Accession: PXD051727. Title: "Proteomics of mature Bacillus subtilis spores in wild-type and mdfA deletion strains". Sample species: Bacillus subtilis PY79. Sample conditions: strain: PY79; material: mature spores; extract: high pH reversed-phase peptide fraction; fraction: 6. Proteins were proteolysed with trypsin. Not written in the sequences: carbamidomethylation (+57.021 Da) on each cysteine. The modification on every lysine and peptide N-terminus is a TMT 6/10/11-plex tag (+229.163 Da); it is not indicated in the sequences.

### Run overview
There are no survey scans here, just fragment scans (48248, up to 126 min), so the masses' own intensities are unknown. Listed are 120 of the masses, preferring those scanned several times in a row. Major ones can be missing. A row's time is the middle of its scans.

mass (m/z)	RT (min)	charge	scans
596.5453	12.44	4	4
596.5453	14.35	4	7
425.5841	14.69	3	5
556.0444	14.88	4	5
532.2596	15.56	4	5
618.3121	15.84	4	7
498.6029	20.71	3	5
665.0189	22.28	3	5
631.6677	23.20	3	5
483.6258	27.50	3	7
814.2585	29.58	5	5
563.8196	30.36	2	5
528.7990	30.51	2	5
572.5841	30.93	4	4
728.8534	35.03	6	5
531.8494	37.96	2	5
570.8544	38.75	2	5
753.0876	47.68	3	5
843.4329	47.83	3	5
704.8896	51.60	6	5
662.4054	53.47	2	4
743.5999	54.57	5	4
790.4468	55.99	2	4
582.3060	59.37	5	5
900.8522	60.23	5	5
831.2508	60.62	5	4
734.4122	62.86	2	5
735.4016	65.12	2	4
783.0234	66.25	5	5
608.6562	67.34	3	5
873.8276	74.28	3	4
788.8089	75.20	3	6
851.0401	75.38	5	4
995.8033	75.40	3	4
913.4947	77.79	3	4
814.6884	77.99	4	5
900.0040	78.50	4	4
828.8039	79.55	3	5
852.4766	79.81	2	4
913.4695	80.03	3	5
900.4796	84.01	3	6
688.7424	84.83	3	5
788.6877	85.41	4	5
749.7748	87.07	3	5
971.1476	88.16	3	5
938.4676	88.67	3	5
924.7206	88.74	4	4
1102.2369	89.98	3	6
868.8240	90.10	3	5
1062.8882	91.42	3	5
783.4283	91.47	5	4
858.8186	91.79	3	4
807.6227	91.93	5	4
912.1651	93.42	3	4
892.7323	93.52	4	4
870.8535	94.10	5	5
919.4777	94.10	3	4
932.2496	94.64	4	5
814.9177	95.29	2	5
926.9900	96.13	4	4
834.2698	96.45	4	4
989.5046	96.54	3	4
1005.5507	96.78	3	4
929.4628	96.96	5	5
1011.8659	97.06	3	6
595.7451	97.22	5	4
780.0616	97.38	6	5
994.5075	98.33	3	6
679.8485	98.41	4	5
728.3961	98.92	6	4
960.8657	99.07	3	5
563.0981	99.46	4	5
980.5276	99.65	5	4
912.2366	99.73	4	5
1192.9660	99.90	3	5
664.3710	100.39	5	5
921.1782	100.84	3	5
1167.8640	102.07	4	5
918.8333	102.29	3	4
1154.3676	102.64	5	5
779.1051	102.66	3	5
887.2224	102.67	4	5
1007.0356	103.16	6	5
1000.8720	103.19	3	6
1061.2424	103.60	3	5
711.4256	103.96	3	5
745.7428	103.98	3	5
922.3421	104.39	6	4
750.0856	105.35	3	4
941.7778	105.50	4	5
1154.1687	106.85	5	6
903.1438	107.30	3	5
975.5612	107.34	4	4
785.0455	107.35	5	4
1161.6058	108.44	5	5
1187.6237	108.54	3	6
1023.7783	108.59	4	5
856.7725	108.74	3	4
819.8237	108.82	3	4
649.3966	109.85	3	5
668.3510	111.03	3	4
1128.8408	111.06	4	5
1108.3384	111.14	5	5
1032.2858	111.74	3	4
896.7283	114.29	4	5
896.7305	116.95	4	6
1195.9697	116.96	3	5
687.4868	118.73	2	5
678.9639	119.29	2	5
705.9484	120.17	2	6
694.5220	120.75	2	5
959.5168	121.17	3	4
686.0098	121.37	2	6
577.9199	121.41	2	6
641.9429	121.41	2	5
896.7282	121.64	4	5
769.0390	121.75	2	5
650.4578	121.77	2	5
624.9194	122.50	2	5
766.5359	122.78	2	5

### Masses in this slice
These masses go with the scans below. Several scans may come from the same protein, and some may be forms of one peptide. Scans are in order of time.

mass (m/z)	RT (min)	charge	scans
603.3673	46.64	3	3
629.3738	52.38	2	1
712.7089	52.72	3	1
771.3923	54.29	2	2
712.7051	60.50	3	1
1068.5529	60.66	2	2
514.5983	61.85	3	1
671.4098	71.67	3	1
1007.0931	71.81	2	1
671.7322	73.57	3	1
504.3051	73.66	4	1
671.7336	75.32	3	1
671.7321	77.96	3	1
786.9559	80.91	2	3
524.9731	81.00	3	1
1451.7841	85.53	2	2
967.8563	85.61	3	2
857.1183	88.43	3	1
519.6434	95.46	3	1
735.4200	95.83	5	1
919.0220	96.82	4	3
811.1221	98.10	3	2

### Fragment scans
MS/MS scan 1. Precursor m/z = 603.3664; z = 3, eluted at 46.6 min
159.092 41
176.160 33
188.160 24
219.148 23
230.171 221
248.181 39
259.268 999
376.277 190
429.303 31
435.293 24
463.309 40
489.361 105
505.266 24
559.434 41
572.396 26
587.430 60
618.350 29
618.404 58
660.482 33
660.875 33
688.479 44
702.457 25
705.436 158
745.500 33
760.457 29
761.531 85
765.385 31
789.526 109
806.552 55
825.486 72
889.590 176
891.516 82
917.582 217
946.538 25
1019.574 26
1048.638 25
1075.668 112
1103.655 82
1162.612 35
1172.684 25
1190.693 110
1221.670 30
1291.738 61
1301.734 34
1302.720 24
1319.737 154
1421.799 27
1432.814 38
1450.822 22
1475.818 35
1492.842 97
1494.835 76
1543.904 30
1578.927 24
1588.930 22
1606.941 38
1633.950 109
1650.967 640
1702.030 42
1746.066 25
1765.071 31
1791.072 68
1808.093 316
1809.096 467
Annotated peaks: 376.277 y(1) +K; 489.361 y(2) +I; 618.404 y(3) +E; 705.436 y(4) +S; 891.516 y(5) +W; 1019.574 y(6) +Q; 1221.670 y(8) +TT; 587.430 b(1) +K; 688.479 b(2) +T; 789.526 b(3) +T; 917.582 b(4) +Q; 1103.655 b(5) +W; 1190.693 b(6) +S; 1319.737 b(7) +E; 1432.814 b(8) +I; 1172.684 b(6)-H2O; 1301.734 b(7)-H2O; 1302.720 b(7)-NH3; 559.434 a(1); 660.482 a(2); 761.531 a(3); 889.590 a(4); 1075.668 a(5); 1291.738 a(7); 1808.093 p; 159.092 immonium W; 230.171 cleaved tag; 1809.096 p isotope
Top hit: KTTQWSEIK (0.99)
Protein: Ribonuclease J1 (rnjA, Q45493)

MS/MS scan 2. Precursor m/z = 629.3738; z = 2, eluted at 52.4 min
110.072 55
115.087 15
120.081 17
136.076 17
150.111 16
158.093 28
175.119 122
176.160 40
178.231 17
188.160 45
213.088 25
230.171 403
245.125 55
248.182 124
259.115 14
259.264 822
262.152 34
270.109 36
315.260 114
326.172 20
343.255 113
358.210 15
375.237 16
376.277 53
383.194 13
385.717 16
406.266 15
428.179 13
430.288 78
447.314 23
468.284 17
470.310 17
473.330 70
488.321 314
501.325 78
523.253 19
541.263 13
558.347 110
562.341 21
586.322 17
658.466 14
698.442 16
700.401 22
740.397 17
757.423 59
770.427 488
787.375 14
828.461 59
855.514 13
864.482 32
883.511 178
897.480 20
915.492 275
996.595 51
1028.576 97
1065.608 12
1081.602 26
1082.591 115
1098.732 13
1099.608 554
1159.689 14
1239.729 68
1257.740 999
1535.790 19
Annotated peaks: 175.119 y(1) +R; 262.152 y(2) +S; 375.237 y(3) +I; 488.321 y(4) +L; 700.401 y(6) +PD; 757.423 y(7) +G; 828.461 y(8) +A; 915.492 y(9) +S; 343.255 b(1) +I; 430.288 b(2) +S; 501.325 b(3) +A; 558.347 b(4) +G; 770.427 b(6) +PD; 883.511 b(7) +L; 996.595 b(8) +I; 158.093 y(1)-NH3; 245.125 y(2)-NH3; 358.210 y(3)-NH3; 470.310 y(4)-H2O; 586.322 y(5)-NH3; 740.397 y(7)-NH3; 897.480 y(9)-H2O; 1065.608 b(9)-H2O; 315.260 a(1); 473.330 a(3); 855.514 a(7); 1257.740 p; 270.109 int(GPD); 326.172 int(PDL); 383.194 int(GPDL); 230.171 cleaved tag
Top hit: ISAGPDLISR (0.99)
Protein: Ribonuclease J1 (rnjA, Q45493)

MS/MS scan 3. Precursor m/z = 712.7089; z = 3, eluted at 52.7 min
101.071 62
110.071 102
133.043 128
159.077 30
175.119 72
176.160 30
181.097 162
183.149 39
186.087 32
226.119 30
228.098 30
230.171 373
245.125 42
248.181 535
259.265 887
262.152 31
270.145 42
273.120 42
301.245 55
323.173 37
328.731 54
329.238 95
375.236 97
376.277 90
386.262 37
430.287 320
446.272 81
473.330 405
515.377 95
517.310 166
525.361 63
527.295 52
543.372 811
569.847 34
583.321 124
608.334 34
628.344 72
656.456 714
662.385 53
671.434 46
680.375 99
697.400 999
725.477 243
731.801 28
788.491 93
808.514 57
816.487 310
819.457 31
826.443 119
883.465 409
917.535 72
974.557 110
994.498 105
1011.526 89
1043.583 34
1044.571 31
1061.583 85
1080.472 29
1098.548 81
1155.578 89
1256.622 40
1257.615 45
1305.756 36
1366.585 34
Annotated peaks: 175.119 y(1) +R; 262.152 y(2) +S; 375.236 y(3) +L; 446.272 y(4) +A; 517.310 y(5) +A; 329.238 b(1) +V; 430.287 b(2) +T; 543.372 b(3) +I; 656.456 b(4) +L; 816.487 b(5) +C; 917.535 b(6) +T; 974.557 b(7) +G; 1061.583 b(8) +S; 245.125 y(2)-NH3; 697.400 y(7)-CH4SO; 826.443 y(8)-CH4SO; 883.465 y(9)-CH4SO; 1011.526 y(10)-CH4SO; 1155.578 y(12)-CH4SO; 1256.622 y(13)-CH4SO; 525.361 b(3)-H2O; 1043.583 b(8)-H2O; 301.245 a(1); 515.377 a(3); 788.491 a(5); 273.120 int(GSQ); 101.071 immonium Q; 133.043 immonium C(cam); 230.171 cleaved tag; 1257.615 y(13)-CH4SO isotope
Top hit: VTILCTGSQGEPM(+15.99)AALSR (0.90)
Protein: Ribonuclease J1 (rnjA, Q45493)

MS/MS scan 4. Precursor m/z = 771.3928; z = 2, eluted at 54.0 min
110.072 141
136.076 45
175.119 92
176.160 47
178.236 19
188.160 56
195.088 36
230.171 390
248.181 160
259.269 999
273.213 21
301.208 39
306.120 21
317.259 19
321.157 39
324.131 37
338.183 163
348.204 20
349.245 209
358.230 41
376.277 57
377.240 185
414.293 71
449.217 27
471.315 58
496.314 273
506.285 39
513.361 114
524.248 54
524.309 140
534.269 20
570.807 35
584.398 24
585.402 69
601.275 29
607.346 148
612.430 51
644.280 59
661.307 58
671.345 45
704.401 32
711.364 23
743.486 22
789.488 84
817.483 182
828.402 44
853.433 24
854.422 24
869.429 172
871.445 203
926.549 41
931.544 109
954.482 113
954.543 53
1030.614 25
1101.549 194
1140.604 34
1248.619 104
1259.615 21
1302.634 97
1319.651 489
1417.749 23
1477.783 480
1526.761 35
Annotated peaks: 175.119 y(1) +R; 338.183 y(2) +Y; 524.248 y(4) +GE; 661.307 y(5) +H; 871.445 y(7) +PI; 377.240 b(1) +F; 524.309 b(2) +F; 671.345 b(3) +M(+15.99); 321.157 y(2)-NH3; 449.217 y(3)-H2O; 644.280 y(5)-NH3; 853.433 y(7)-H2O; 854.422 y(7)-NH3; 954.482 y(8)-CH4SO; 1101.549 y(9)-CH4SO; 607.346 b(3)-CH4SO; 704.401 b(4)-CH4SO; 817.483 b(5)-CH4SO; 954.543 b(6)-CH4SO; 1140.604 b(8)-CH4SO; 349.245 a(1); 496.314 a(2); 306.120 int(HGE-H2O); 324.131 int(HGE); 348.204 int(PIH); 534.269 int(PIHGE); 110.072 immonium H; 136.076 immonium Y; 230.171 cleaved tag
Top hit: FFM(+15.99)PIHGEYR (0.99)
Protein: Ribonuclease J1 (rnjA, Q45493)
Likely co-fragmented peptide: AIVVPGSQSVK, charge 2, m/z 771.98; its peaks: 376.277 y(1); 414.293 b(2); 513.361 b(3); 612.430 b(4); 931.544 y(7); 1030.614 y(8)

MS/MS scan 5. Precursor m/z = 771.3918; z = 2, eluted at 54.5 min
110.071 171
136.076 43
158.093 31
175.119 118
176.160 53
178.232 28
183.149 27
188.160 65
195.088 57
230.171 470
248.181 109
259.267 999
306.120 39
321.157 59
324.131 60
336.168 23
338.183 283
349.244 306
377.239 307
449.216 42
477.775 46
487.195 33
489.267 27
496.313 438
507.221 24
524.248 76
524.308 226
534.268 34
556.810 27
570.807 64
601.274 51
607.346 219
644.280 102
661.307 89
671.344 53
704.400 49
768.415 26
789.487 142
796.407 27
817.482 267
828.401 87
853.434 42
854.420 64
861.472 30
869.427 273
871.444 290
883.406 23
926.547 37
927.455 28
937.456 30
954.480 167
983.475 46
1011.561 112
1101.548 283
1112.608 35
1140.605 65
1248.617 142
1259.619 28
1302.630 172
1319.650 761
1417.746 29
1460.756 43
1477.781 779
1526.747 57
The same precursor as scan 4. The peaks in common include scan 4's b(1), b(2), b(3), y(1), y(2), y(4), y(5) and y(7).
Annotated peaks: 175.119 y(1) +R; 338.183 y(2) +Y; 524.248 y(4) +GE; 661.307 y(5) +H; 871.444 y(7) +PI; 377.239 b(1) +F; 524.308 b(2) +F; 671.344 b(3) +M(+15.99); 158.093 y(1)-NH3; 321.157 y(2)-NH3; 449.216 y(3)-H2O; 507.221 y(4)-NH3; 644.280 y(5)-NH3; 853.434 y(7)-H2O; 854.420 y(7)-NH3; 954.480 y(8)-CH4SO; 1101.548 y(9)-CH4SO; 607.346 b(3)-CH4SO; 704.400 b(4)-CH4SO; 817.482 b(5)-CH4SO; 1011.561 b(7)-CH4SO; 1140.605 b(8)-CH4SO; 349.244 a(1); 496.313 a(2); 306.120 int(HGE-H2O); 324.131 int(HGE); 487.195 int(HGEY); 534.268 int(PIHGE); 110.071 immonium H; 136.076 immonium Y; 230.171 cleaved tag
Top hit: FFM(+15.99)PIHGEYR (0.99)
Protein: Ribonuclease J1 (rnjA, Q45493)

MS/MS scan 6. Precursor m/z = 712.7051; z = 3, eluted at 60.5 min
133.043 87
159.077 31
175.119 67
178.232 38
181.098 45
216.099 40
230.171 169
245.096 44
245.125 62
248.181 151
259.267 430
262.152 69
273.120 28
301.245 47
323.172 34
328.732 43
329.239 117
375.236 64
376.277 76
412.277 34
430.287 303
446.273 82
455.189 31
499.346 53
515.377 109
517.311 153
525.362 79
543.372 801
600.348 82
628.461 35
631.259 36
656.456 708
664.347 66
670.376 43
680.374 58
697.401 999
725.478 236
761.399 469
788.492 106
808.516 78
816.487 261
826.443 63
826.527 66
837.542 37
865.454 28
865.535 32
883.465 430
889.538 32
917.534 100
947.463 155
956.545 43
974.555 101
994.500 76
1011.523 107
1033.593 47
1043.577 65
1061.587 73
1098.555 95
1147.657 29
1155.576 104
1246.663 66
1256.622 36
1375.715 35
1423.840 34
Same precursor as scan 3, but 8 min later. The peaks in common include that scan's b(6), b(7), b(8), y(1), y(2), y(3), y(4) and y(5).
Annotated peaks: 175.119 y(1) +R; 262.152 y(2) +S; 375.236 y(3) +L; 446.273 y(4) +A; 517.311 y(5) +A; 664.347 y(6) +M(+15.99); 761.399 y(7) +P; 947.463 y(9) +GE; 329.239 b(1) +V; 430.287 b(2) +T; 543.372 b(3) +I; 656.456 b(4) +L; 816.487 b(5) +C; 917.534 b(6) +T; 974.555 b(7) +G; 1061.587 b(8) +S; 1246.663 b(10) +QG; 1375.715 b(11) +E; 245.125 y(2)-NH3; 600.348 y(6)-CH4SO; 697.401 y(7)-CH4SO; 826.443 y(8)-CH4SO; 883.465 y(9)-CH4SO; 1011.523 y(10)-CH4SO; 1098.555 y(11)-CH4SO; 1155.576 y(12)-CH4SO; 1256.622 y(13)-CH4SO; 412.277 b(2)-H2O; 525.362 b(3)-H2O; 956.545 b(7)-H2O; 1043.577 b(8)-H2O; 301.245 a(1); 515.377 a(3); 628.461 a(4); 788.492 a(5); 889.538 a(6); 1033.593 a(8); 159.077 int(TG); 216.099 int(SQ); 245.096 int(PM(+15.99)); 273.120 int(GSQ); 133.043 immonium C(cam); 230.171 cleaved tag
Top hit: VTILCTGSQGEPM(+15.99)AALSR (0.99)
Protein: Ribonuclease J1 (rnjA, Q45493)

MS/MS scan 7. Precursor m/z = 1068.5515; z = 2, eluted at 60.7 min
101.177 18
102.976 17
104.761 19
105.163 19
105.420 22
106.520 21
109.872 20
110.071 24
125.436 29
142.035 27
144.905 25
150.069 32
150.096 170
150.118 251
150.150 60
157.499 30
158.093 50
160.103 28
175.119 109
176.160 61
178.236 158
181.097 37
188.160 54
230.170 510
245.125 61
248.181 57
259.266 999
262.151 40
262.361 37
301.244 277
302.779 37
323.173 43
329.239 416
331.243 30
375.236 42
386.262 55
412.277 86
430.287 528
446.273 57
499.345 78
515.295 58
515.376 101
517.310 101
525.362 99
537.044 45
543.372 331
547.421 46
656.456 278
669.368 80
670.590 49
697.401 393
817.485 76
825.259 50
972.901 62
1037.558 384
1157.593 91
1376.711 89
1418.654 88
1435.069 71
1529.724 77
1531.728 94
Same neutral mass as scan 6, at another charge and at about the same time. The peaks in common include scan 6's b(2), b(3), b(4), y(1), y(2), y(3), y(4) and y(5).
Annotated peaks: 175.119 y(1) +R; 262.151 y(2) +S; 375.236 y(3) +L; 446.273 y(4) +A; 517.310 y(5) +A; 329.239 b(1) +V; 430.287 b(2) +T; 543.372 b(3) +I; 656.456 b(4) +L; 158.093 y(1)-NH3; 245.125 y(2)-NH3; 697.401 y(7)-CH4SO; 412.277 b(2)-H2O; 525.362 b(3)-H2O; 301.244 a(1); 515.376 a(3); 230.170 cleaved tag
Top hit: VTILCTGSQGEPM(+15.99)AALSR (0.99)
Protein: Ribonuclease J1 (rnjA, Q45493)

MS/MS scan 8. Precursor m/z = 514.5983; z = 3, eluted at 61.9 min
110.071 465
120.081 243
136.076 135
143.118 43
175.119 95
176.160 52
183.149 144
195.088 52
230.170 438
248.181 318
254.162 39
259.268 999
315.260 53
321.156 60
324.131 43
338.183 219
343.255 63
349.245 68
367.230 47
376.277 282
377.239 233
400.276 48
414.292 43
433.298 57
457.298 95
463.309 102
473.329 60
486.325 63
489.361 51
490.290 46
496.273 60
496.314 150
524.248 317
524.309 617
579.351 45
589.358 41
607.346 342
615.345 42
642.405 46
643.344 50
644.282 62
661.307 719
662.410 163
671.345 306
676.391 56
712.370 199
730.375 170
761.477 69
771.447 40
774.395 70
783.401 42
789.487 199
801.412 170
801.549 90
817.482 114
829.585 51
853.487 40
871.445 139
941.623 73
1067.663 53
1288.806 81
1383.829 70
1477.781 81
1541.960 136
The same neutral mass as scan 4, in a different charge state, but 8 min later. Shared peaks include scan 4's b(1), b(2), b(3), y(1), y(2), y(4), y(5) and y(7).
Annotated peaks: 175.119 y(1) +R; 338.183 y(2) +Y; 524.248 y(4) +GE; 661.307 y(5) +H; 774.395 y(6) +I; 871.445 y(7) +P; 377.239 b(1) +F; 524.309 b(2) +F; 671.345 b(3) +M(+15.99); 321.156 y(2)-NH3; 644.282 y(5)-NH3; 607.346 b(3)-CH4SO; 817.482 b(5)-CH4SO; 349.245 a(1); 496.314 a(2); 643.344 a(3); 195.088 int(HG); 324.131 int(HGE); 110.071 immonium H; 120.081 immonium F; 136.076 immonium Y; 230.170 cleaved tag
Top hit: FFM(+15.99)PIHGEYR (0.99)
Protein: Ribonuclease J1 (rnjA, Q45493)

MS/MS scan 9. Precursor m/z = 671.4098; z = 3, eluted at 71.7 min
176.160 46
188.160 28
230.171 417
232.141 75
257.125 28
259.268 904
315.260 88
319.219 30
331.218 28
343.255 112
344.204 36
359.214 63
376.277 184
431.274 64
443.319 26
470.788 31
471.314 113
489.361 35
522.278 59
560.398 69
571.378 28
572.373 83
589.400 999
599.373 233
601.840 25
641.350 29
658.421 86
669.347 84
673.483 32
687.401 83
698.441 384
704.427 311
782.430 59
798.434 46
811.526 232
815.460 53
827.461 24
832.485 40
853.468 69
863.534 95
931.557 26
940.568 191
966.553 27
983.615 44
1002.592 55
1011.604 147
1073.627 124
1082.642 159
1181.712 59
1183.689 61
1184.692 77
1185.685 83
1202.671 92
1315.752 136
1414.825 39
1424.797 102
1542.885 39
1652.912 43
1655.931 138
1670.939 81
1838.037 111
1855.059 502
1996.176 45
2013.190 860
Annotated peaks: 376.277 y(1) +K; 589.400 y(3) +GR; 343.255 b(1) +L; 471.314 b(2) +Q; 599.373 b(3) +Q; 698.441 b(4) +V; 811.526 b(5) +I; 940.568 b(6) +E; 1011.604 b(7) +A; 1082.642 b(8) +A; 1181.712 b(9) +V; 572.373 y(3)-NH3; 315.260 a(1); 443.319 a(2); 571.378 a(3); 230.171 cleaved tag
Top hit: LQQVIEAAVQNGRK (0.90)
Protein: Ribonuclease J1 (rnjA, Q45493)
Likely co-fragmented peptide: EYFIAIK, charge 2, m/z 671.41; its peaks: 489.361 y(2); 522.278 b(2); 560.398 y(3); 669.347 b(3); 673.483 y(4); 782.430 b(4); 853.468 b(5); 966.553 b(6); 983.615 y(6)

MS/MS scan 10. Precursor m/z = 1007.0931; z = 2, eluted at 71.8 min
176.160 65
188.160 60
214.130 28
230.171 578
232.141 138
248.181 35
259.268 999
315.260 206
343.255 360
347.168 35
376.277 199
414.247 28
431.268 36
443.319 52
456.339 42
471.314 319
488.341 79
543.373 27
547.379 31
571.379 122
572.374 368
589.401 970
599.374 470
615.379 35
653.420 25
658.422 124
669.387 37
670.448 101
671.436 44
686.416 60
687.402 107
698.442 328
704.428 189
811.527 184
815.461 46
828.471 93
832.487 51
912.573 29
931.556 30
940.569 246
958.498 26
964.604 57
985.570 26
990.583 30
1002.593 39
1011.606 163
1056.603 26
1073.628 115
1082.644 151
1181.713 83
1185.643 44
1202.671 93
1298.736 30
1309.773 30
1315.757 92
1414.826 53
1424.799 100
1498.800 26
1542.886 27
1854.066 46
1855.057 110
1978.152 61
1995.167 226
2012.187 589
Against scan 9, the neutral mass is about 0.96 Da heavier. Recurring here: that scan's b(4), b(5), b(6), b(7), b(8), b(9), y(1) and y(3).
Annotated peaks: 376.277 y(1) +K; 589.401 y(3) +GR; 704.428 y(4) +N(+0.98); 832.487 y(5) +Q; 931.556 y(6) +V; 1002.593 y(7) +A; 1073.628 y(8) +A; 1202.671 y(9) +E; 1315.757 y(10) +I; 1414.826 y(11) +V; 1542.886 y(12) +Q; 343.255 b(1) +L; 471.314 b(2) +Q; 599.374 b(3) +Q; 698.442 b(4) +V; 811.527 b(5) +I; 940.569 b(6) +E; 1011.606 b(7) +A; 1082.644 b(8) +A; 1181.713 b(9) +V; 1309.773 b(10) +Q; 1424.799 b(11) +N(+0.98); 572.374 y(3)-NH3; 686.416 y(4)-H2O; 687.402 y(4)-NH3; 815.461 y(5)-NH3; 985.570 y(7)-NH3; 1056.603 y(8)-NH3; 1185.643 y(9)-NH3; 1298.736 y(10)-NH3; 315.260 a(1); 443.319 a(2); 571.379 a(3); 670.448 a(4); 912.573 a(6); 214.130 int(GR); 230.171 cleaved tag
Top hit: LQQVIEAAVQN(+0.98)GRK (0.99)
Protein: Ribonuclease J1 (rnjA, Q45493)

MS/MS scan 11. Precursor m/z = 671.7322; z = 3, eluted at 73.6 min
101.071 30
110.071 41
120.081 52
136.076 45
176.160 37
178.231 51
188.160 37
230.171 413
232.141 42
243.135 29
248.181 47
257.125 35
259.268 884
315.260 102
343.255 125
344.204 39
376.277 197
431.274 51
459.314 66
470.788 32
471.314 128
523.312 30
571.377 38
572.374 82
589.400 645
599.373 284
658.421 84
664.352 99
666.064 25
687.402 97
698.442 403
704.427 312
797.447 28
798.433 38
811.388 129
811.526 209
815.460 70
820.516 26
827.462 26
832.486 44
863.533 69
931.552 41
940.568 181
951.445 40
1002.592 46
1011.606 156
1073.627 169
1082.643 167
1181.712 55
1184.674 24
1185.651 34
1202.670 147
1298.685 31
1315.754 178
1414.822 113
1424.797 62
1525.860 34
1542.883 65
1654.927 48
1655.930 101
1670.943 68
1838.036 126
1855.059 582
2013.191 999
The same neutral mass as scan 10, in a different charge state, but 2 min later. The peaks in common include scan 10's y(5), y(6), y(7), y(8), y(9), y(10), y(11) and y(12).
Annotated peaks: 376.277 y(1) +K; 589.400 y(3) +GR; 704.427 y(4) +N(+0.98); 832.486 y(5) +Q; 931.552 y(6) +V; 1002.592 y(7) +A; 1073.627 y(8) +A; 1202.670 y(9) +E; 1315.754 y(10) +I; 1414.822 y(11) +V; 1542.883 y(12) +Q; 1670.943 y(13) +Q; 343.255 b(1) +L; 471.314 b(2) +Q; 599.373 b(3) +Q; 698.442 b(4) +V; 811.526 b(5) +I; 940.568 b(6) +E; 1011.606 b(7) +A; 1082.643 b(8) +A; 1181.712 b(9) +V; 1424.797 b(11) +QN(+0.98); 572.374 y(3)-NH3; 687.402 y(4)-NH3; 344.204 y(4)-NH3++; 815.460 y(5)-NH3; 1185.651 y(9)-NH3; 1525.860 y(12)-NH3; 827.462 y(13)-NH3++; 315.260 a(1); 571.377 a(3); 666.064 p-NH3+++; 2013.191 p; 243.135 int(IE); 257.125 int(QQ); 101.071 immonium Q; 230.171 cleaved tag
Top hit: LQQVIEAAVQN(+0.98)GRK (0.99)
Protein: Ribonuclease J1 (rnjA, Q45493)

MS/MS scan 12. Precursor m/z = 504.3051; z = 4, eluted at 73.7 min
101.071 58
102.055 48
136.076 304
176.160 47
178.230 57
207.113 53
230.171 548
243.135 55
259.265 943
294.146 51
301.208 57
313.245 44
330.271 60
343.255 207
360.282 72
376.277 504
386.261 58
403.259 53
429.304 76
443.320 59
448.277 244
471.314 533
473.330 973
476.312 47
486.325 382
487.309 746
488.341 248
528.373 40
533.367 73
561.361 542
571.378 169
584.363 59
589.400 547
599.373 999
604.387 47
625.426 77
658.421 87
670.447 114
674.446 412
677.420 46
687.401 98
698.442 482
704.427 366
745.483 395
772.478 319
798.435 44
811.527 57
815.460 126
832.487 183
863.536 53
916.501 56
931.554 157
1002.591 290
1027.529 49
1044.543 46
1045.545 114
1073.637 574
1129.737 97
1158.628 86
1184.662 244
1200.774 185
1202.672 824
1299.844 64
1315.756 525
Annotated peaks: 376.277 y(1) +K; 589.400 y(3) +GR; 704.427 y(4) +N(+0.98); 832.487 y(5) +Q; 931.554 y(6) +V; 1002.591 y(7) +A; 1073.637 y(8) +A; 1202.672 y(9) +E; 1315.756 y(10) +I; 343.255 b(1) +L; 471.314 b(2) +Q; 599.373 b(3) +Q; 698.442 b(4) +V; 811.527 b(5) +I; 687.401 y(4)-NH3; 815.460 y(5)-NH3; 1184.662 y(9)-H2O; 443.320 a(2); 571.378 a(3); 670.447 a(4); 243.135 int(IE); 101.071 immonium Q; 102.055 immonium E; 230.171 cleaved tag
Top hit: LQQVIEAAVQN(+0.98)GRK isolated at M+1 (0.90)
Protein: Ribonuclease J1 (rnjA, Q45493)

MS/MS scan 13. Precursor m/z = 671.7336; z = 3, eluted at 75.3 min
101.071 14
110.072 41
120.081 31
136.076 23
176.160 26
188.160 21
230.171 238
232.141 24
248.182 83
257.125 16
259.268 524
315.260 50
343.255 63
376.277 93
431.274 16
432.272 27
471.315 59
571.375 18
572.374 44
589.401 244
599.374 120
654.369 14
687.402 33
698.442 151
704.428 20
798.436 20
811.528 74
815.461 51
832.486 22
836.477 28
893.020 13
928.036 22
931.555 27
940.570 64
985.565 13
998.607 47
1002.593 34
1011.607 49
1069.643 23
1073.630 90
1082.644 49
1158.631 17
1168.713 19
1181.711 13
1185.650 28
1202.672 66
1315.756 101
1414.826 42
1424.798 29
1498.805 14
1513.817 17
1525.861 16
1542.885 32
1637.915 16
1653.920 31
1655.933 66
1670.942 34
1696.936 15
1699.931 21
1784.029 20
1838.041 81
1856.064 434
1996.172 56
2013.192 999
Same precursor as scan 11, but 2 min later. Recurring here: scan 11's y(6), y(7), y(8), y(9), y(10), y(11), y(12) and y(13).
Annotated peaks: 376.277 y(1) +K; 589.401 y(3) +GR; 704.428 y(4) +N(+0.98); 832.486 y(5) +Q; 931.555 y(6) +V; 1002.593 y(7) +A; 1073.630 y(8) +A; 1202.672 y(9) +E; 1315.756 y(10) +I; 1414.826 y(11) +V; 1542.885 y(12) +Q; 1670.942 y(13) +Q; 343.255 b(1) +L; 471.315 b(2) +Q; 599.374 b(3) +Q; 698.442 b(4) +V; 811.528 b(5) +I; 940.570 b(6) +E; 1011.607 b(7) +A; 1082.644 b(8) +A; 1181.711 b(9) +V; 1424.798 b(11) +QN(+0.98); 1637.915 b(13) +GR; 572.374 y(3)-NH3; 687.402 y(4)-NH3; 815.461 y(5)-NH3; 985.565 y(7)-NH3; 1185.650 y(9)-NH3; 1525.861 y(12)-NH3; 1653.920 y(13)-NH3; 315.260 a(1); 571.375 a(3); 2013.192 p; 101.071 immonium Q; 230.171 cleaved tag
Top hit: LQQVIEAAVQN(+0.98)GRK (0.99)
Protein: Ribonuclease J1 (rnjA, Q45493)

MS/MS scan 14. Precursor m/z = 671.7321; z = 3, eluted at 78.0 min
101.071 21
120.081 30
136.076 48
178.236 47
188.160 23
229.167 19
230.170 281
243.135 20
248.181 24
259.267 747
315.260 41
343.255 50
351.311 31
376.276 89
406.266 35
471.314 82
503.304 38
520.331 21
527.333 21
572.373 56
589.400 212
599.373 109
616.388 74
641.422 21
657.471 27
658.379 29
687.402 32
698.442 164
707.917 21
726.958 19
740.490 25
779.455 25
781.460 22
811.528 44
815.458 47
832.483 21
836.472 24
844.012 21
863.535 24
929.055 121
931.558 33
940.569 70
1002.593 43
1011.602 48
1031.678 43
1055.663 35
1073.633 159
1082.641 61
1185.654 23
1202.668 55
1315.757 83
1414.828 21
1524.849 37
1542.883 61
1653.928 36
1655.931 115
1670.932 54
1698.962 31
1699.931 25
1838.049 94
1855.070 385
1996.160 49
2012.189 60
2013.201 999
The same precursor as scan 11, but 4 min later. The peaks in common include that scan's y(6), y(7), y(8), y(9), y(10), y(11), y(12) and y(13).
Annotated peaks: 376.276 y(1) +K; 589.400 y(3) +GR; 832.483 y(5) +QN(+0.98); 931.558 y(6) +V; 1002.593 y(7) +A; 1073.633 y(8) +A; 1202.668 y(9) +E; 1315.757 y(10) +I; 658.379 y(10)++; 1414.828 y(11) +V; 707.917 y(11)++; 1542.883 y(12) +Q; 1670.932 y(13) +Q; 343.255 b(1) +L; 471.314 b(2) +Q; 599.373 b(3) +Q; 698.442 b(4) +V; 811.528 b(5) +I; 940.569 b(6) +E; 1011.602 b(7) +A; 1082.641 b(8) +A; 572.373 y(3)-NH3; 687.402 y(4)-NH3; 815.458 y(5)-NH3; 1185.654 y(9)-NH3; 1653.928 y(13)-NH3; 315.260 a(1); 2013.201 p; 101.071 immonium Q; 230.170 cleaved tag
Top hit: LQQVIEAAVQN(+0.98)GRK (0.99)
Protein: Ribonuclease J1 (rnjA, Q45493)

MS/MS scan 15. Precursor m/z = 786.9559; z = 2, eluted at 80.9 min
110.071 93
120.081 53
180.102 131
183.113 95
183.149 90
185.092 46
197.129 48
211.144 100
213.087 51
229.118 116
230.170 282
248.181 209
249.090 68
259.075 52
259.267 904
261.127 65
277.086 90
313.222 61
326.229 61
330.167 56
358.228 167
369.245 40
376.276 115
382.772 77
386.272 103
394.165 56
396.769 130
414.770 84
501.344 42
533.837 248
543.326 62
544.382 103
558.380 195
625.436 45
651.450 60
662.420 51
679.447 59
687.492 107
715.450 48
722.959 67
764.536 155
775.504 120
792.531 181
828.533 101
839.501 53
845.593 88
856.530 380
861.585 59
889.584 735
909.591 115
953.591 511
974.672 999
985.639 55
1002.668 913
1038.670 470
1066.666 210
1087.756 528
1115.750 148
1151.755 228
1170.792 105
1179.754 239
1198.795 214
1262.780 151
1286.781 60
Annotated peaks: 394.165 y(3) +M(+15.99)EV; 386.272 b(1) +R; 856.530 b(5); 953.591 b(6) +P; 1066.666 b(7) +I; 533.837 b(7)++; 1179.754 b(8) +I; 229.118 y(2)-H2O; 330.167 y(3)-CH4SO; 679.447 b(4)-CH4SO; 792.531 b(5)-CH4SO; 839.501 b(5)-NH3; 889.584 b(6)-CH4SO; 1002.668 b(7)-CH4SO; 1115.750 b(8)-CH4SO; 1262.780 b(9)-CH4SO; 828.533 a(5); 1038.670 a(7); 1151.755 a(8); 230.170 cleaved tag
Top hit: RPM(+15.99)ILPIIM(+15.99)EV (0.99)
Protein: Ribonuclease J1 (rnjA, Q45493)

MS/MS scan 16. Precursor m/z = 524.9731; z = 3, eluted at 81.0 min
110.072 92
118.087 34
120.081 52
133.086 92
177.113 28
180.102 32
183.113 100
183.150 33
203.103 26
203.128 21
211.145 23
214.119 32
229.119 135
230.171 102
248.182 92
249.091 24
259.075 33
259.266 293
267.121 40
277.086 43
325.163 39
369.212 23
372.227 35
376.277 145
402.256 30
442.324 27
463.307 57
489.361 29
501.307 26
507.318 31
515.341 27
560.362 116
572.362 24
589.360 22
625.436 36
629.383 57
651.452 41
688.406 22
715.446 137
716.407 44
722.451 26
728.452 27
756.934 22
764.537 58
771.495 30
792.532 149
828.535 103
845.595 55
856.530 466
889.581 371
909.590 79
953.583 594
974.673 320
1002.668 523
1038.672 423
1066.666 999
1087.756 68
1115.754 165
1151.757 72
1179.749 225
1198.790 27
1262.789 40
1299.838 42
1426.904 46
Same neutral mass as scan 15, at another charge and at about the same time. Recurring here: that scan's b(5), b(6), b(7) and b(8).
Annotated peaks: 118.087 y(1) +V; 372.227 b(4)++; 856.530 b(5) +L; 953.583 b(6) +P; 1066.666 b(7) +I; 1179.749 b(8) +I; 229.119 y(2)-H2O; 792.532 b(5)-CH4SO; 889.581 b(6)-CH4SO; 1002.668 b(7)-CH4SO; 1115.754 b(8)-CH4SO; 1262.789 b(9)-CH4SO; 828.535 a(5); 1038.672 a(7); 1151.757 a(8); 230.171 cleaved tag
Top hit: RPM(+15.99)ILPIIM(+15.99)EV (0.99)
Protein: Ribonuclease J1 (rnjA, Q45493)

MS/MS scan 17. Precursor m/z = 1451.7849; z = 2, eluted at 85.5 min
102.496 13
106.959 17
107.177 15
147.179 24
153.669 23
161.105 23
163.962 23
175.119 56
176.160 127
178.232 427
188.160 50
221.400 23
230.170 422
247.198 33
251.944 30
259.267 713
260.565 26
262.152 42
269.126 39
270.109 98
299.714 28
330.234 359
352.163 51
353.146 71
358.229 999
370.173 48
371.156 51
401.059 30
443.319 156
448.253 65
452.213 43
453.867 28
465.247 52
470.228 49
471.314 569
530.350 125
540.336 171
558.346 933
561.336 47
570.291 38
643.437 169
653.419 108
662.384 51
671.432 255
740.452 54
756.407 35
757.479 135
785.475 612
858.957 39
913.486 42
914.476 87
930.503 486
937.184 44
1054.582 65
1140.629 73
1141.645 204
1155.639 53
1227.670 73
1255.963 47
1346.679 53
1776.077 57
Annotated peaks: 175.119 y(1) +R; 262.152 y(2) +S; 448.253 y(4) +SV; 561.336 y(5) +I; 662.384 y(6) +T; 930.503 y(9) +PGN; 1227.670 y(12) +SPI; 358.229 b(1) +Q; 471.314 b(2) +I; 558.346 b(3) +S; 671.432 b(4) +I; 785.475 b(5) +N; 1054.582 b(8) +PGD; 540.336 b(3)-H2O; 653.419 b(4)-H2O; 330.234 a(1); 443.319 a(2); 530.350 a(3); 643.437 a(4); 757.479 a(5); 269.126 int(NPG); 270.109 int(PGD); 370.173 int(PGNT); 371.156 int(PGDT); 470.228 int(PGDTV); 570.291 int(PGNTIS); 230.170 cleaved tag
Top hit: QISINPGDTVVFSSSPIPGNTISVSR isolated at M+1 (0.99)
Protein: Ribonuclease J1 (rnjA, Q45493)

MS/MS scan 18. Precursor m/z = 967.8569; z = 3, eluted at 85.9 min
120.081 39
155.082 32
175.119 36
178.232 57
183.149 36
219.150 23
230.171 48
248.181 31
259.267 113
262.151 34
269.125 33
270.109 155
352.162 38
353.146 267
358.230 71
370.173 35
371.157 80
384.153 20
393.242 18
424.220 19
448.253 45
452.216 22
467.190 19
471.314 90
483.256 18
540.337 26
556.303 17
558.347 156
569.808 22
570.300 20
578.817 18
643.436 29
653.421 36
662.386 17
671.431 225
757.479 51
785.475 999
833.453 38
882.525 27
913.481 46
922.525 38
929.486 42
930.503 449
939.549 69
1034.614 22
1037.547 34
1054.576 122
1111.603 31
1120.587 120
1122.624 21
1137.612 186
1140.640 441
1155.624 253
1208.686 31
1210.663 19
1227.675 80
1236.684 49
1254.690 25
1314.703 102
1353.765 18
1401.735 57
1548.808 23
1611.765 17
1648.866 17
Annotated peaks: 175.119 y(1) +R; 262.151 y(2) +S; 448.253 y(4) +SV; 662.386 y(6) +TI; 833.453 y(8) +GN; 930.503 y(9) +P; 1140.640 y(11) +PI; 1227.675 y(12) +S; 1314.703 y(13) +S; 1401.735 y(14) +S; 1548.808 y(15) +F; 358.230 b(1) +Q; 471.314 b(2) +I; 558.347 b(3) +S; 671.431 b(4) +I; 785.475 b(5) +N; 882.525 b(6) +P; 939.549 b(7) +G; 1054.576 b(8) +D; 1155.624 b(9) +T; 1254.690 b(10) +V; 1353.765 b(11) +V; 913.481 y(9)-NH3; 1122.624 y(11)-H2O; 540.337 b(3)-H2O; 653.421 b(4)-H2O; 922.525 b(7)-NH3; 1037.547 b(8)-NH3; 1137.612 b(9)-H2O; 1236.684 b(10)-H2O; 643.436 a(4); 757.479 a(5); 155.082 int(PG); 269.125 int(NPG); 270.109 int(PGD); 370.173 int(PGNT); 371.157 int(PGDT); 384.153 int(NPGD); 483.256 int(PGNTI); 120.081 immonium F; 230.171 cleaved tag
Top hit: QISINPGDTVVFSSSPIPGNTISVSR (0.99)
Protein: Ribonuclease J1 (rnjA, Q45493)

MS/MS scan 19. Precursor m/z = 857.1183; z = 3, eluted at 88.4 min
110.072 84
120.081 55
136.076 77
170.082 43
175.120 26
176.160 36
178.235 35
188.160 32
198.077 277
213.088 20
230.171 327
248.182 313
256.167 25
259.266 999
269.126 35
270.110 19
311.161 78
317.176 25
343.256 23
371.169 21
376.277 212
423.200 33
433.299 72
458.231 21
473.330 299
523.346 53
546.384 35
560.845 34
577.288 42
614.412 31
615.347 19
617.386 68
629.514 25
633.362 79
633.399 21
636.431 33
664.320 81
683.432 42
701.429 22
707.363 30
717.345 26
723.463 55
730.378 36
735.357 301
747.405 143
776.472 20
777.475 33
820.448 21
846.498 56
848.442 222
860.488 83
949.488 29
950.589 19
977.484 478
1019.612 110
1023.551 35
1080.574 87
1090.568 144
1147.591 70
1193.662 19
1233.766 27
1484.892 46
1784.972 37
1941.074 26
Annotated peaks: 376.277 y(1) +K; 473.330 y(2) +P; 633.362 y(3) +C; 747.405 y(4) +N; 860.488 y(5) +I; 1023.551 y(6) +Y; 1080.574 y(7) +G; 1193.662 y(8) +L; 577.288 b(3) +SME; 664.320 b(4) +S; 735.357 b(5) +A; 848.442 b(6) +I; 977.484 b(7) +E; 1090.568 b(8) +I; 1147.591 b(9) +G; 615.347 y(3)-H2O; 730.378 y(4)-NH3; 717.345 b(5)-H2O; 707.363 a(5); 820.448 a(6); 949.488 a(7); 136.076 immonium Y; 230.171 cleaved tag
Top hit: SMESAIEIGQTLGYINCPK (0.99)
Protein: Ribonuclease J1 (rnjA, Q45493)

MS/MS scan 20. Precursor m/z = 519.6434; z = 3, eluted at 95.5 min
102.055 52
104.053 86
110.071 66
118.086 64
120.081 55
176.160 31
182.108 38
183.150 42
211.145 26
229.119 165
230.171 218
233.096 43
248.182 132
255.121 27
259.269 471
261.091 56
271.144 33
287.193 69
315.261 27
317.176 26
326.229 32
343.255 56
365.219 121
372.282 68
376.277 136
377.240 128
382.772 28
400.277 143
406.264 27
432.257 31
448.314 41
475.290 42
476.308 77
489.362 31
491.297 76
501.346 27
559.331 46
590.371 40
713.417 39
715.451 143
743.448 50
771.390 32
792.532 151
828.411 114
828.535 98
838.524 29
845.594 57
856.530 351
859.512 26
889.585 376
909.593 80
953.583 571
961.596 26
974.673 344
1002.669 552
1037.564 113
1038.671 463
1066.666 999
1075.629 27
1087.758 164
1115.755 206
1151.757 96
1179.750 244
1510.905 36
Compared with scan 15, this peptide measures about 15.99 Da lighter. The peaks in common include that scan's b(5), b(6), b(7) and b(8).
Annotated peaks: 118.086 y(1) +V; 743.448 b(4); 856.530 b(5) +L; 953.583 b(6) +P; 1066.666 b(7) +I; 1179.750 b(8) +I; 229.119 y(2)-H2O; 792.532 b(5)-CH4SO; 838.524 b(5)-H2O; 889.585 b(6)-CH4SO; 1002.669 b(7)-CH4SO; 1115.755 b(8)-CH4SO; 715.451 a(4); 828.535 a(5); 1038.671 a(7); 1151.757 a(8); 102.055 immonium E; 104.053 immonium M; 230.171 cleaved tag
Top hit: RPM(+15.99)ILPIIMEV (0.98)
Protein: Ribonuclease J1 (rnjA, Q45493)

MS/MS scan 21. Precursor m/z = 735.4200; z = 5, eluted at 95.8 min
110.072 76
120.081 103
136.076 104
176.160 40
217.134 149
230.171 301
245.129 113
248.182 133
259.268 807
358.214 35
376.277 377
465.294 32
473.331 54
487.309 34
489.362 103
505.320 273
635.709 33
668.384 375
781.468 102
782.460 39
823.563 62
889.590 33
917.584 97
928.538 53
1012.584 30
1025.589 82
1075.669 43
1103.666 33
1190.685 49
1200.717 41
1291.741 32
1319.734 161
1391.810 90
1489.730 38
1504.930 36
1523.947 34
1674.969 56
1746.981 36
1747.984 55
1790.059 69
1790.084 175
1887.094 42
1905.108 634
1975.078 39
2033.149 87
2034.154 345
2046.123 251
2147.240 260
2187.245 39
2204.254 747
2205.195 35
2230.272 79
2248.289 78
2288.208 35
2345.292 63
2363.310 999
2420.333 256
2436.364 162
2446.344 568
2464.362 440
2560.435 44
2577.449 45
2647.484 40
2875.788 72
Compared with scan 1, this peptide measures about 1864.99 Da heavier. Recurring here: scan 1's b(4), b(5), b(7) and y(1).
Annotated peaks: 376.277 y(1) +K; 505.320 y(2) +E; 668.384 y(3) +Y; 781.468 y(4) +L; 928.538 y(5) +F; 1025.589 y(6) +P; 917.584 b(4); 1103.666 b(5) +W; 1319.734 b(7) +SE; 1790.084 b(9) +IK; 1905.108 b(10) +N(+0.98); 635.709 b(10)+++; 2034.154 b(11) +E; 2147.240 b(12) +I; 2248.289 b(13) +T; 2363.310 b(14) +D; 2464.362 b(15) +T; 2577.449 b(16) +L; 487.309 y(2)-H2O; 1887.094 b(10)-H2O; 2230.272 b(13)-H2O; 2345.292 b(14)-H2O; 2446.344 b(15)-H2O; 2560.435 b(16)-NH3; 889.590 a(4); 1075.669 a(5); 1291.741 a(7); 2436.364 a(15); 217.134 int(PF-CO); 245.129 int(PF); 358.214 int(PFL); 120.081 immonium F; 136.076 immonium Y; 230.171 cleaved tag
Top hit: KTTQWSEIKN(+0.98)EITDTLAPFLYEK (0.95)
Protein: Ribonuclease J1 (rnjA, Q45493)

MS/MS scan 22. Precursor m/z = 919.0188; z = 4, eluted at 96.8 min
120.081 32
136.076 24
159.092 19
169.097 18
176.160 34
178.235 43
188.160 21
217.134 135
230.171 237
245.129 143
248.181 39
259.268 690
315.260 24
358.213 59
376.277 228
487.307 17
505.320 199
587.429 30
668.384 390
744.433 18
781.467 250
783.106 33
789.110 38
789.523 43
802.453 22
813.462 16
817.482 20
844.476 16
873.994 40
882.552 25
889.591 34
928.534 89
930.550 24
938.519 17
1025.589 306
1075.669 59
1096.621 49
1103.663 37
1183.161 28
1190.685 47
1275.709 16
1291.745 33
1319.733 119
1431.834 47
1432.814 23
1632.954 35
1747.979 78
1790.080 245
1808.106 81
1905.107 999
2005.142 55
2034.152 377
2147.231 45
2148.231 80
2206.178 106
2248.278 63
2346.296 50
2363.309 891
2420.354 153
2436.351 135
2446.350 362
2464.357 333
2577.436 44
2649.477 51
The same neutral mass as scan 21, in a different charge state. The peaks in common include scan 21's b(15), b(16), y(1), y(2), y(3), y(4), y(5) and y(6).
Annotated peaks: 376.277 y(1) +K; 505.320 y(2) +E; 668.384 y(3) +Y; 781.467 y(4) +L; 928.534 y(5) +F; 1025.589 y(6) +P; 1096.621 y(7) +A; 587.429 b(1) +K; 789.523 b(3) +TT; 1103.663 b(5) +QW; 1190.685 b(6) +S; 1319.733 b(7) +E; 1432.814 b(8) +I; 1790.080 b(9) +K; 1905.107 b(10) +N(+0.98); 2034.152 b(11) +E; 2147.231 b(12) +I; 2248.278 b(13) +T; 2363.309 b(14) +D; 2464.357 b(15) +T; 2577.436 b(16) +L; 487.307 y(2)-H2O; 2346.296 b(14)-NH3; 2446.350 b(15)-H2O; 1075.669 a(5); 1291.745 a(7); 2436.351 a(15); 169.097 int(AP); 217.134 int(PF-CO); 245.129 int(PF); 358.213 int(PFL); 120.081 immonium F; 136.076 immonium Y; 159.092 immonium W; 230.171 cleaved tag; 2148.231 b(12) isotope
Top hit: KTTQWSEIKN(+0.98)EITDTLAPFLYEK (0.95)
Protein: Ribonuclease J1 (rnjA, Q45493)

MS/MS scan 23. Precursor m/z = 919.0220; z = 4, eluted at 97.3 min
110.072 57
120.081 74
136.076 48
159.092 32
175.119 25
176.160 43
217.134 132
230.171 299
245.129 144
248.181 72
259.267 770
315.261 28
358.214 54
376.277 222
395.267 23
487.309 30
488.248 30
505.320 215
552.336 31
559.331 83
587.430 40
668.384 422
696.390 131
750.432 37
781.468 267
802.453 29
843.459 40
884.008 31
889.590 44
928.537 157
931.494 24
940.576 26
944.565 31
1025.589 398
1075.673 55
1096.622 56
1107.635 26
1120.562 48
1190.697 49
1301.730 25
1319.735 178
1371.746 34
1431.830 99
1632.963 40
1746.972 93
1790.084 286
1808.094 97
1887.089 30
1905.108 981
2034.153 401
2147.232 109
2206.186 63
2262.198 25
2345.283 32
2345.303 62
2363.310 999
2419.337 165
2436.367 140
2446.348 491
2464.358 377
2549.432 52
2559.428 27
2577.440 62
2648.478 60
The same neutral mass as scan 21, at another charge. Shared peaks include scan 21's b(15), b(16), y(1), y(2), y(3), y(4), y(5) and y(6).
Annotated peaks: 376.277 y(1) +K; 505.320 y(2) +E; 668.384 y(3) +Y; 781.468 y(4) +L; 928.537 y(5) +F; 1025.589 y(6) +P; 1096.622 y(7) +A; 587.430 b(1) +K; 395.267 b(3)++ +TT; 552.336 b(5)++ +QW; 1190.697 b(6) +S; 1319.735 b(7) +E; 1790.084 b(9) +IK; 1905.108 b(10) +N(+0.98); 2034.153 b(11) +E; 2147.232 b(12) +I; 2363.310 b(14) +TD; 2464.358 b(15) +T; 2577.440 b(16) +L; 2648.478 b(17) +A; 487.309 y(2)-H2O; 1301.730 b(7)-H2O; 1887.089 b(10)-H2O; 2345.303 b(14)-H2O; 2446.348 b(15)-H2O; 2559.428 b(16)-H2O; 2436.367 a(15); 217.134 int(PF-CO); 245.129 int(PF); 358.214 int(PFL); 120.081 immonium F; 136.076 immonium Y; 159.092 immonium W; 230.171 cleaved tag
Top hit: KTTQWSEIKN(+0.98)EITDTLAPFLYEK (0.98)
Protein: Ribonuclease J1 (rnjA, Q45493)

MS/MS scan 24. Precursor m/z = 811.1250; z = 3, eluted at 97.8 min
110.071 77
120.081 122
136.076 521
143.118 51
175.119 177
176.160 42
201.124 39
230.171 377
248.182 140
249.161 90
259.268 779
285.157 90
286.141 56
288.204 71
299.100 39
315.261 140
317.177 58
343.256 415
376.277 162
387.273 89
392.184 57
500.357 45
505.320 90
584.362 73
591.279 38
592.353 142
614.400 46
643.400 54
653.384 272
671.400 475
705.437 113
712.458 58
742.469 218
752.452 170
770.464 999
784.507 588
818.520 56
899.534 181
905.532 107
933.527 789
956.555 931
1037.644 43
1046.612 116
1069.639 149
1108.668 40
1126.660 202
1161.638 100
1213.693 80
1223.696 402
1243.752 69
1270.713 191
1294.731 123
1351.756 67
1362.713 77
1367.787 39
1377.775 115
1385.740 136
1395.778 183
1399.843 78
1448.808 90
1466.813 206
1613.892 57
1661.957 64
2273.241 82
Annotated peaks: 175.119 y(1) +R; 288.204 y(2) +L; 387.273 y(3) +V; 500.357 y(4) +I; 614.400 y(5) +N; 784.507 y(7) +IG; 899.534 y(8) +D; 956.555 y(9) +G; 1069.639 y(10) +I; 1126.660 y(11) +G; 1213.693 y(12) +S; 1270.713 y(13) +G; 1385.740 y(14) +D; 343.256 b(1) +I; 584.362 b(4) +PSG; 671.400 b(5) +S; 770.464 b(6) +V; 933.527 b(7) +Y; 1046.612 b(8) +I; 1161.638 b(9) +D; 1362.713 b(12) +GSG; 653.384 b(5)-H2O; 752.452 b(6)-H2O; 315.261 a(1); 643.400 a(5); 742.469 a(6); 905.532 a(7); 285.157 int(IGN); 286.141 int(IDG); 392.184 int(YID); 591.279 int(PSGSVY); 136.076 immonium Y; 230.171 cleaved tag
Top hit: IPSGSVYIDGSGIGDIGNIVLR (0.90)
Protein: Ribonuclease J1 (rnjA, Q45493)

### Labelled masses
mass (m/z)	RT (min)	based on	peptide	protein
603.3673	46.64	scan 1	KTTQWSEIK	rnjA
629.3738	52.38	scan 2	ISAGPDLISR	rnjA
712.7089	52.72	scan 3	VTILCTGSQGEPM(+15.99)AALSR	rnjA
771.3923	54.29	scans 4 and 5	FFM(+15.99)PIHGEYR	rnjA
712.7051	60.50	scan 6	VTILCTGSQGEPM(+15.99)AALSR	rnjA
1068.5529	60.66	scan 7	VTILCTGSQGEPM(+15.99)AALSR	rnjA
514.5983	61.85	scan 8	FFM(+15.99)PIHGEYR	rnjA
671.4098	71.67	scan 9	LQQVIEAAVQNGRK	rnjA
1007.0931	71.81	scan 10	LQQVIEAAVQN(+0.98)GRK	rnjA
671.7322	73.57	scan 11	LQQVIEAAVQN(+0.98)GRK	rnjA
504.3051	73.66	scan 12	LQQVIEAAVQN(+0.98)GRK isolated at M+1	rnjA
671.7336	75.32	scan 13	LQQVIEAAVQN(+0.98)GRK	rnjA
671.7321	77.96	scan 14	LQQVIEAAVQN(+0.98)GRK	rnjA
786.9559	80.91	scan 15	RPM(+15.99)ILPIIM(+15.99)EV	rnjA
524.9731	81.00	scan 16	RPM(+15.99)ILPIIM(+15.99)EV	rnjA
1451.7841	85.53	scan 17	QISINPGDTVVFSSSPIPGNTISVSR isolated at M+1	rnjA
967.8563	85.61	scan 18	QISINPGDTVVFSSSPIPGNTISVSR	rnjA
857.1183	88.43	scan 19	SMESAIEIGQTLGYINCPK	rnjA
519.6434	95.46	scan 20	RPM(+15.99)ILPIIMEV	rnjA
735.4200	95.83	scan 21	KTTQWSEIKN(+0.98)EITDTLAPFLYEK	rnjA
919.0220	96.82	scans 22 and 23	KTTQWSEIKN(+0.98)EITDTLAPFLYEK	rnjA
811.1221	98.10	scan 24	IPSGSVYIDGSGIGDIGNIVLR	rnjA

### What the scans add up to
- Scans 1, 2, 3, 4, 5, 6, 7, 8, 9, 10, 11, 12, 13, 14, 15, 16, 17, 18, 19, 20, 21, 22, 23 and 24: 10 peptides of Ribonuclease J1 (rnjA, Q45493). These scans cover residues 238-251, 258-276, 293-310, 318-343, 385-394, 435-456, 480-489, 519-541 and 545-555 of its 555 residues.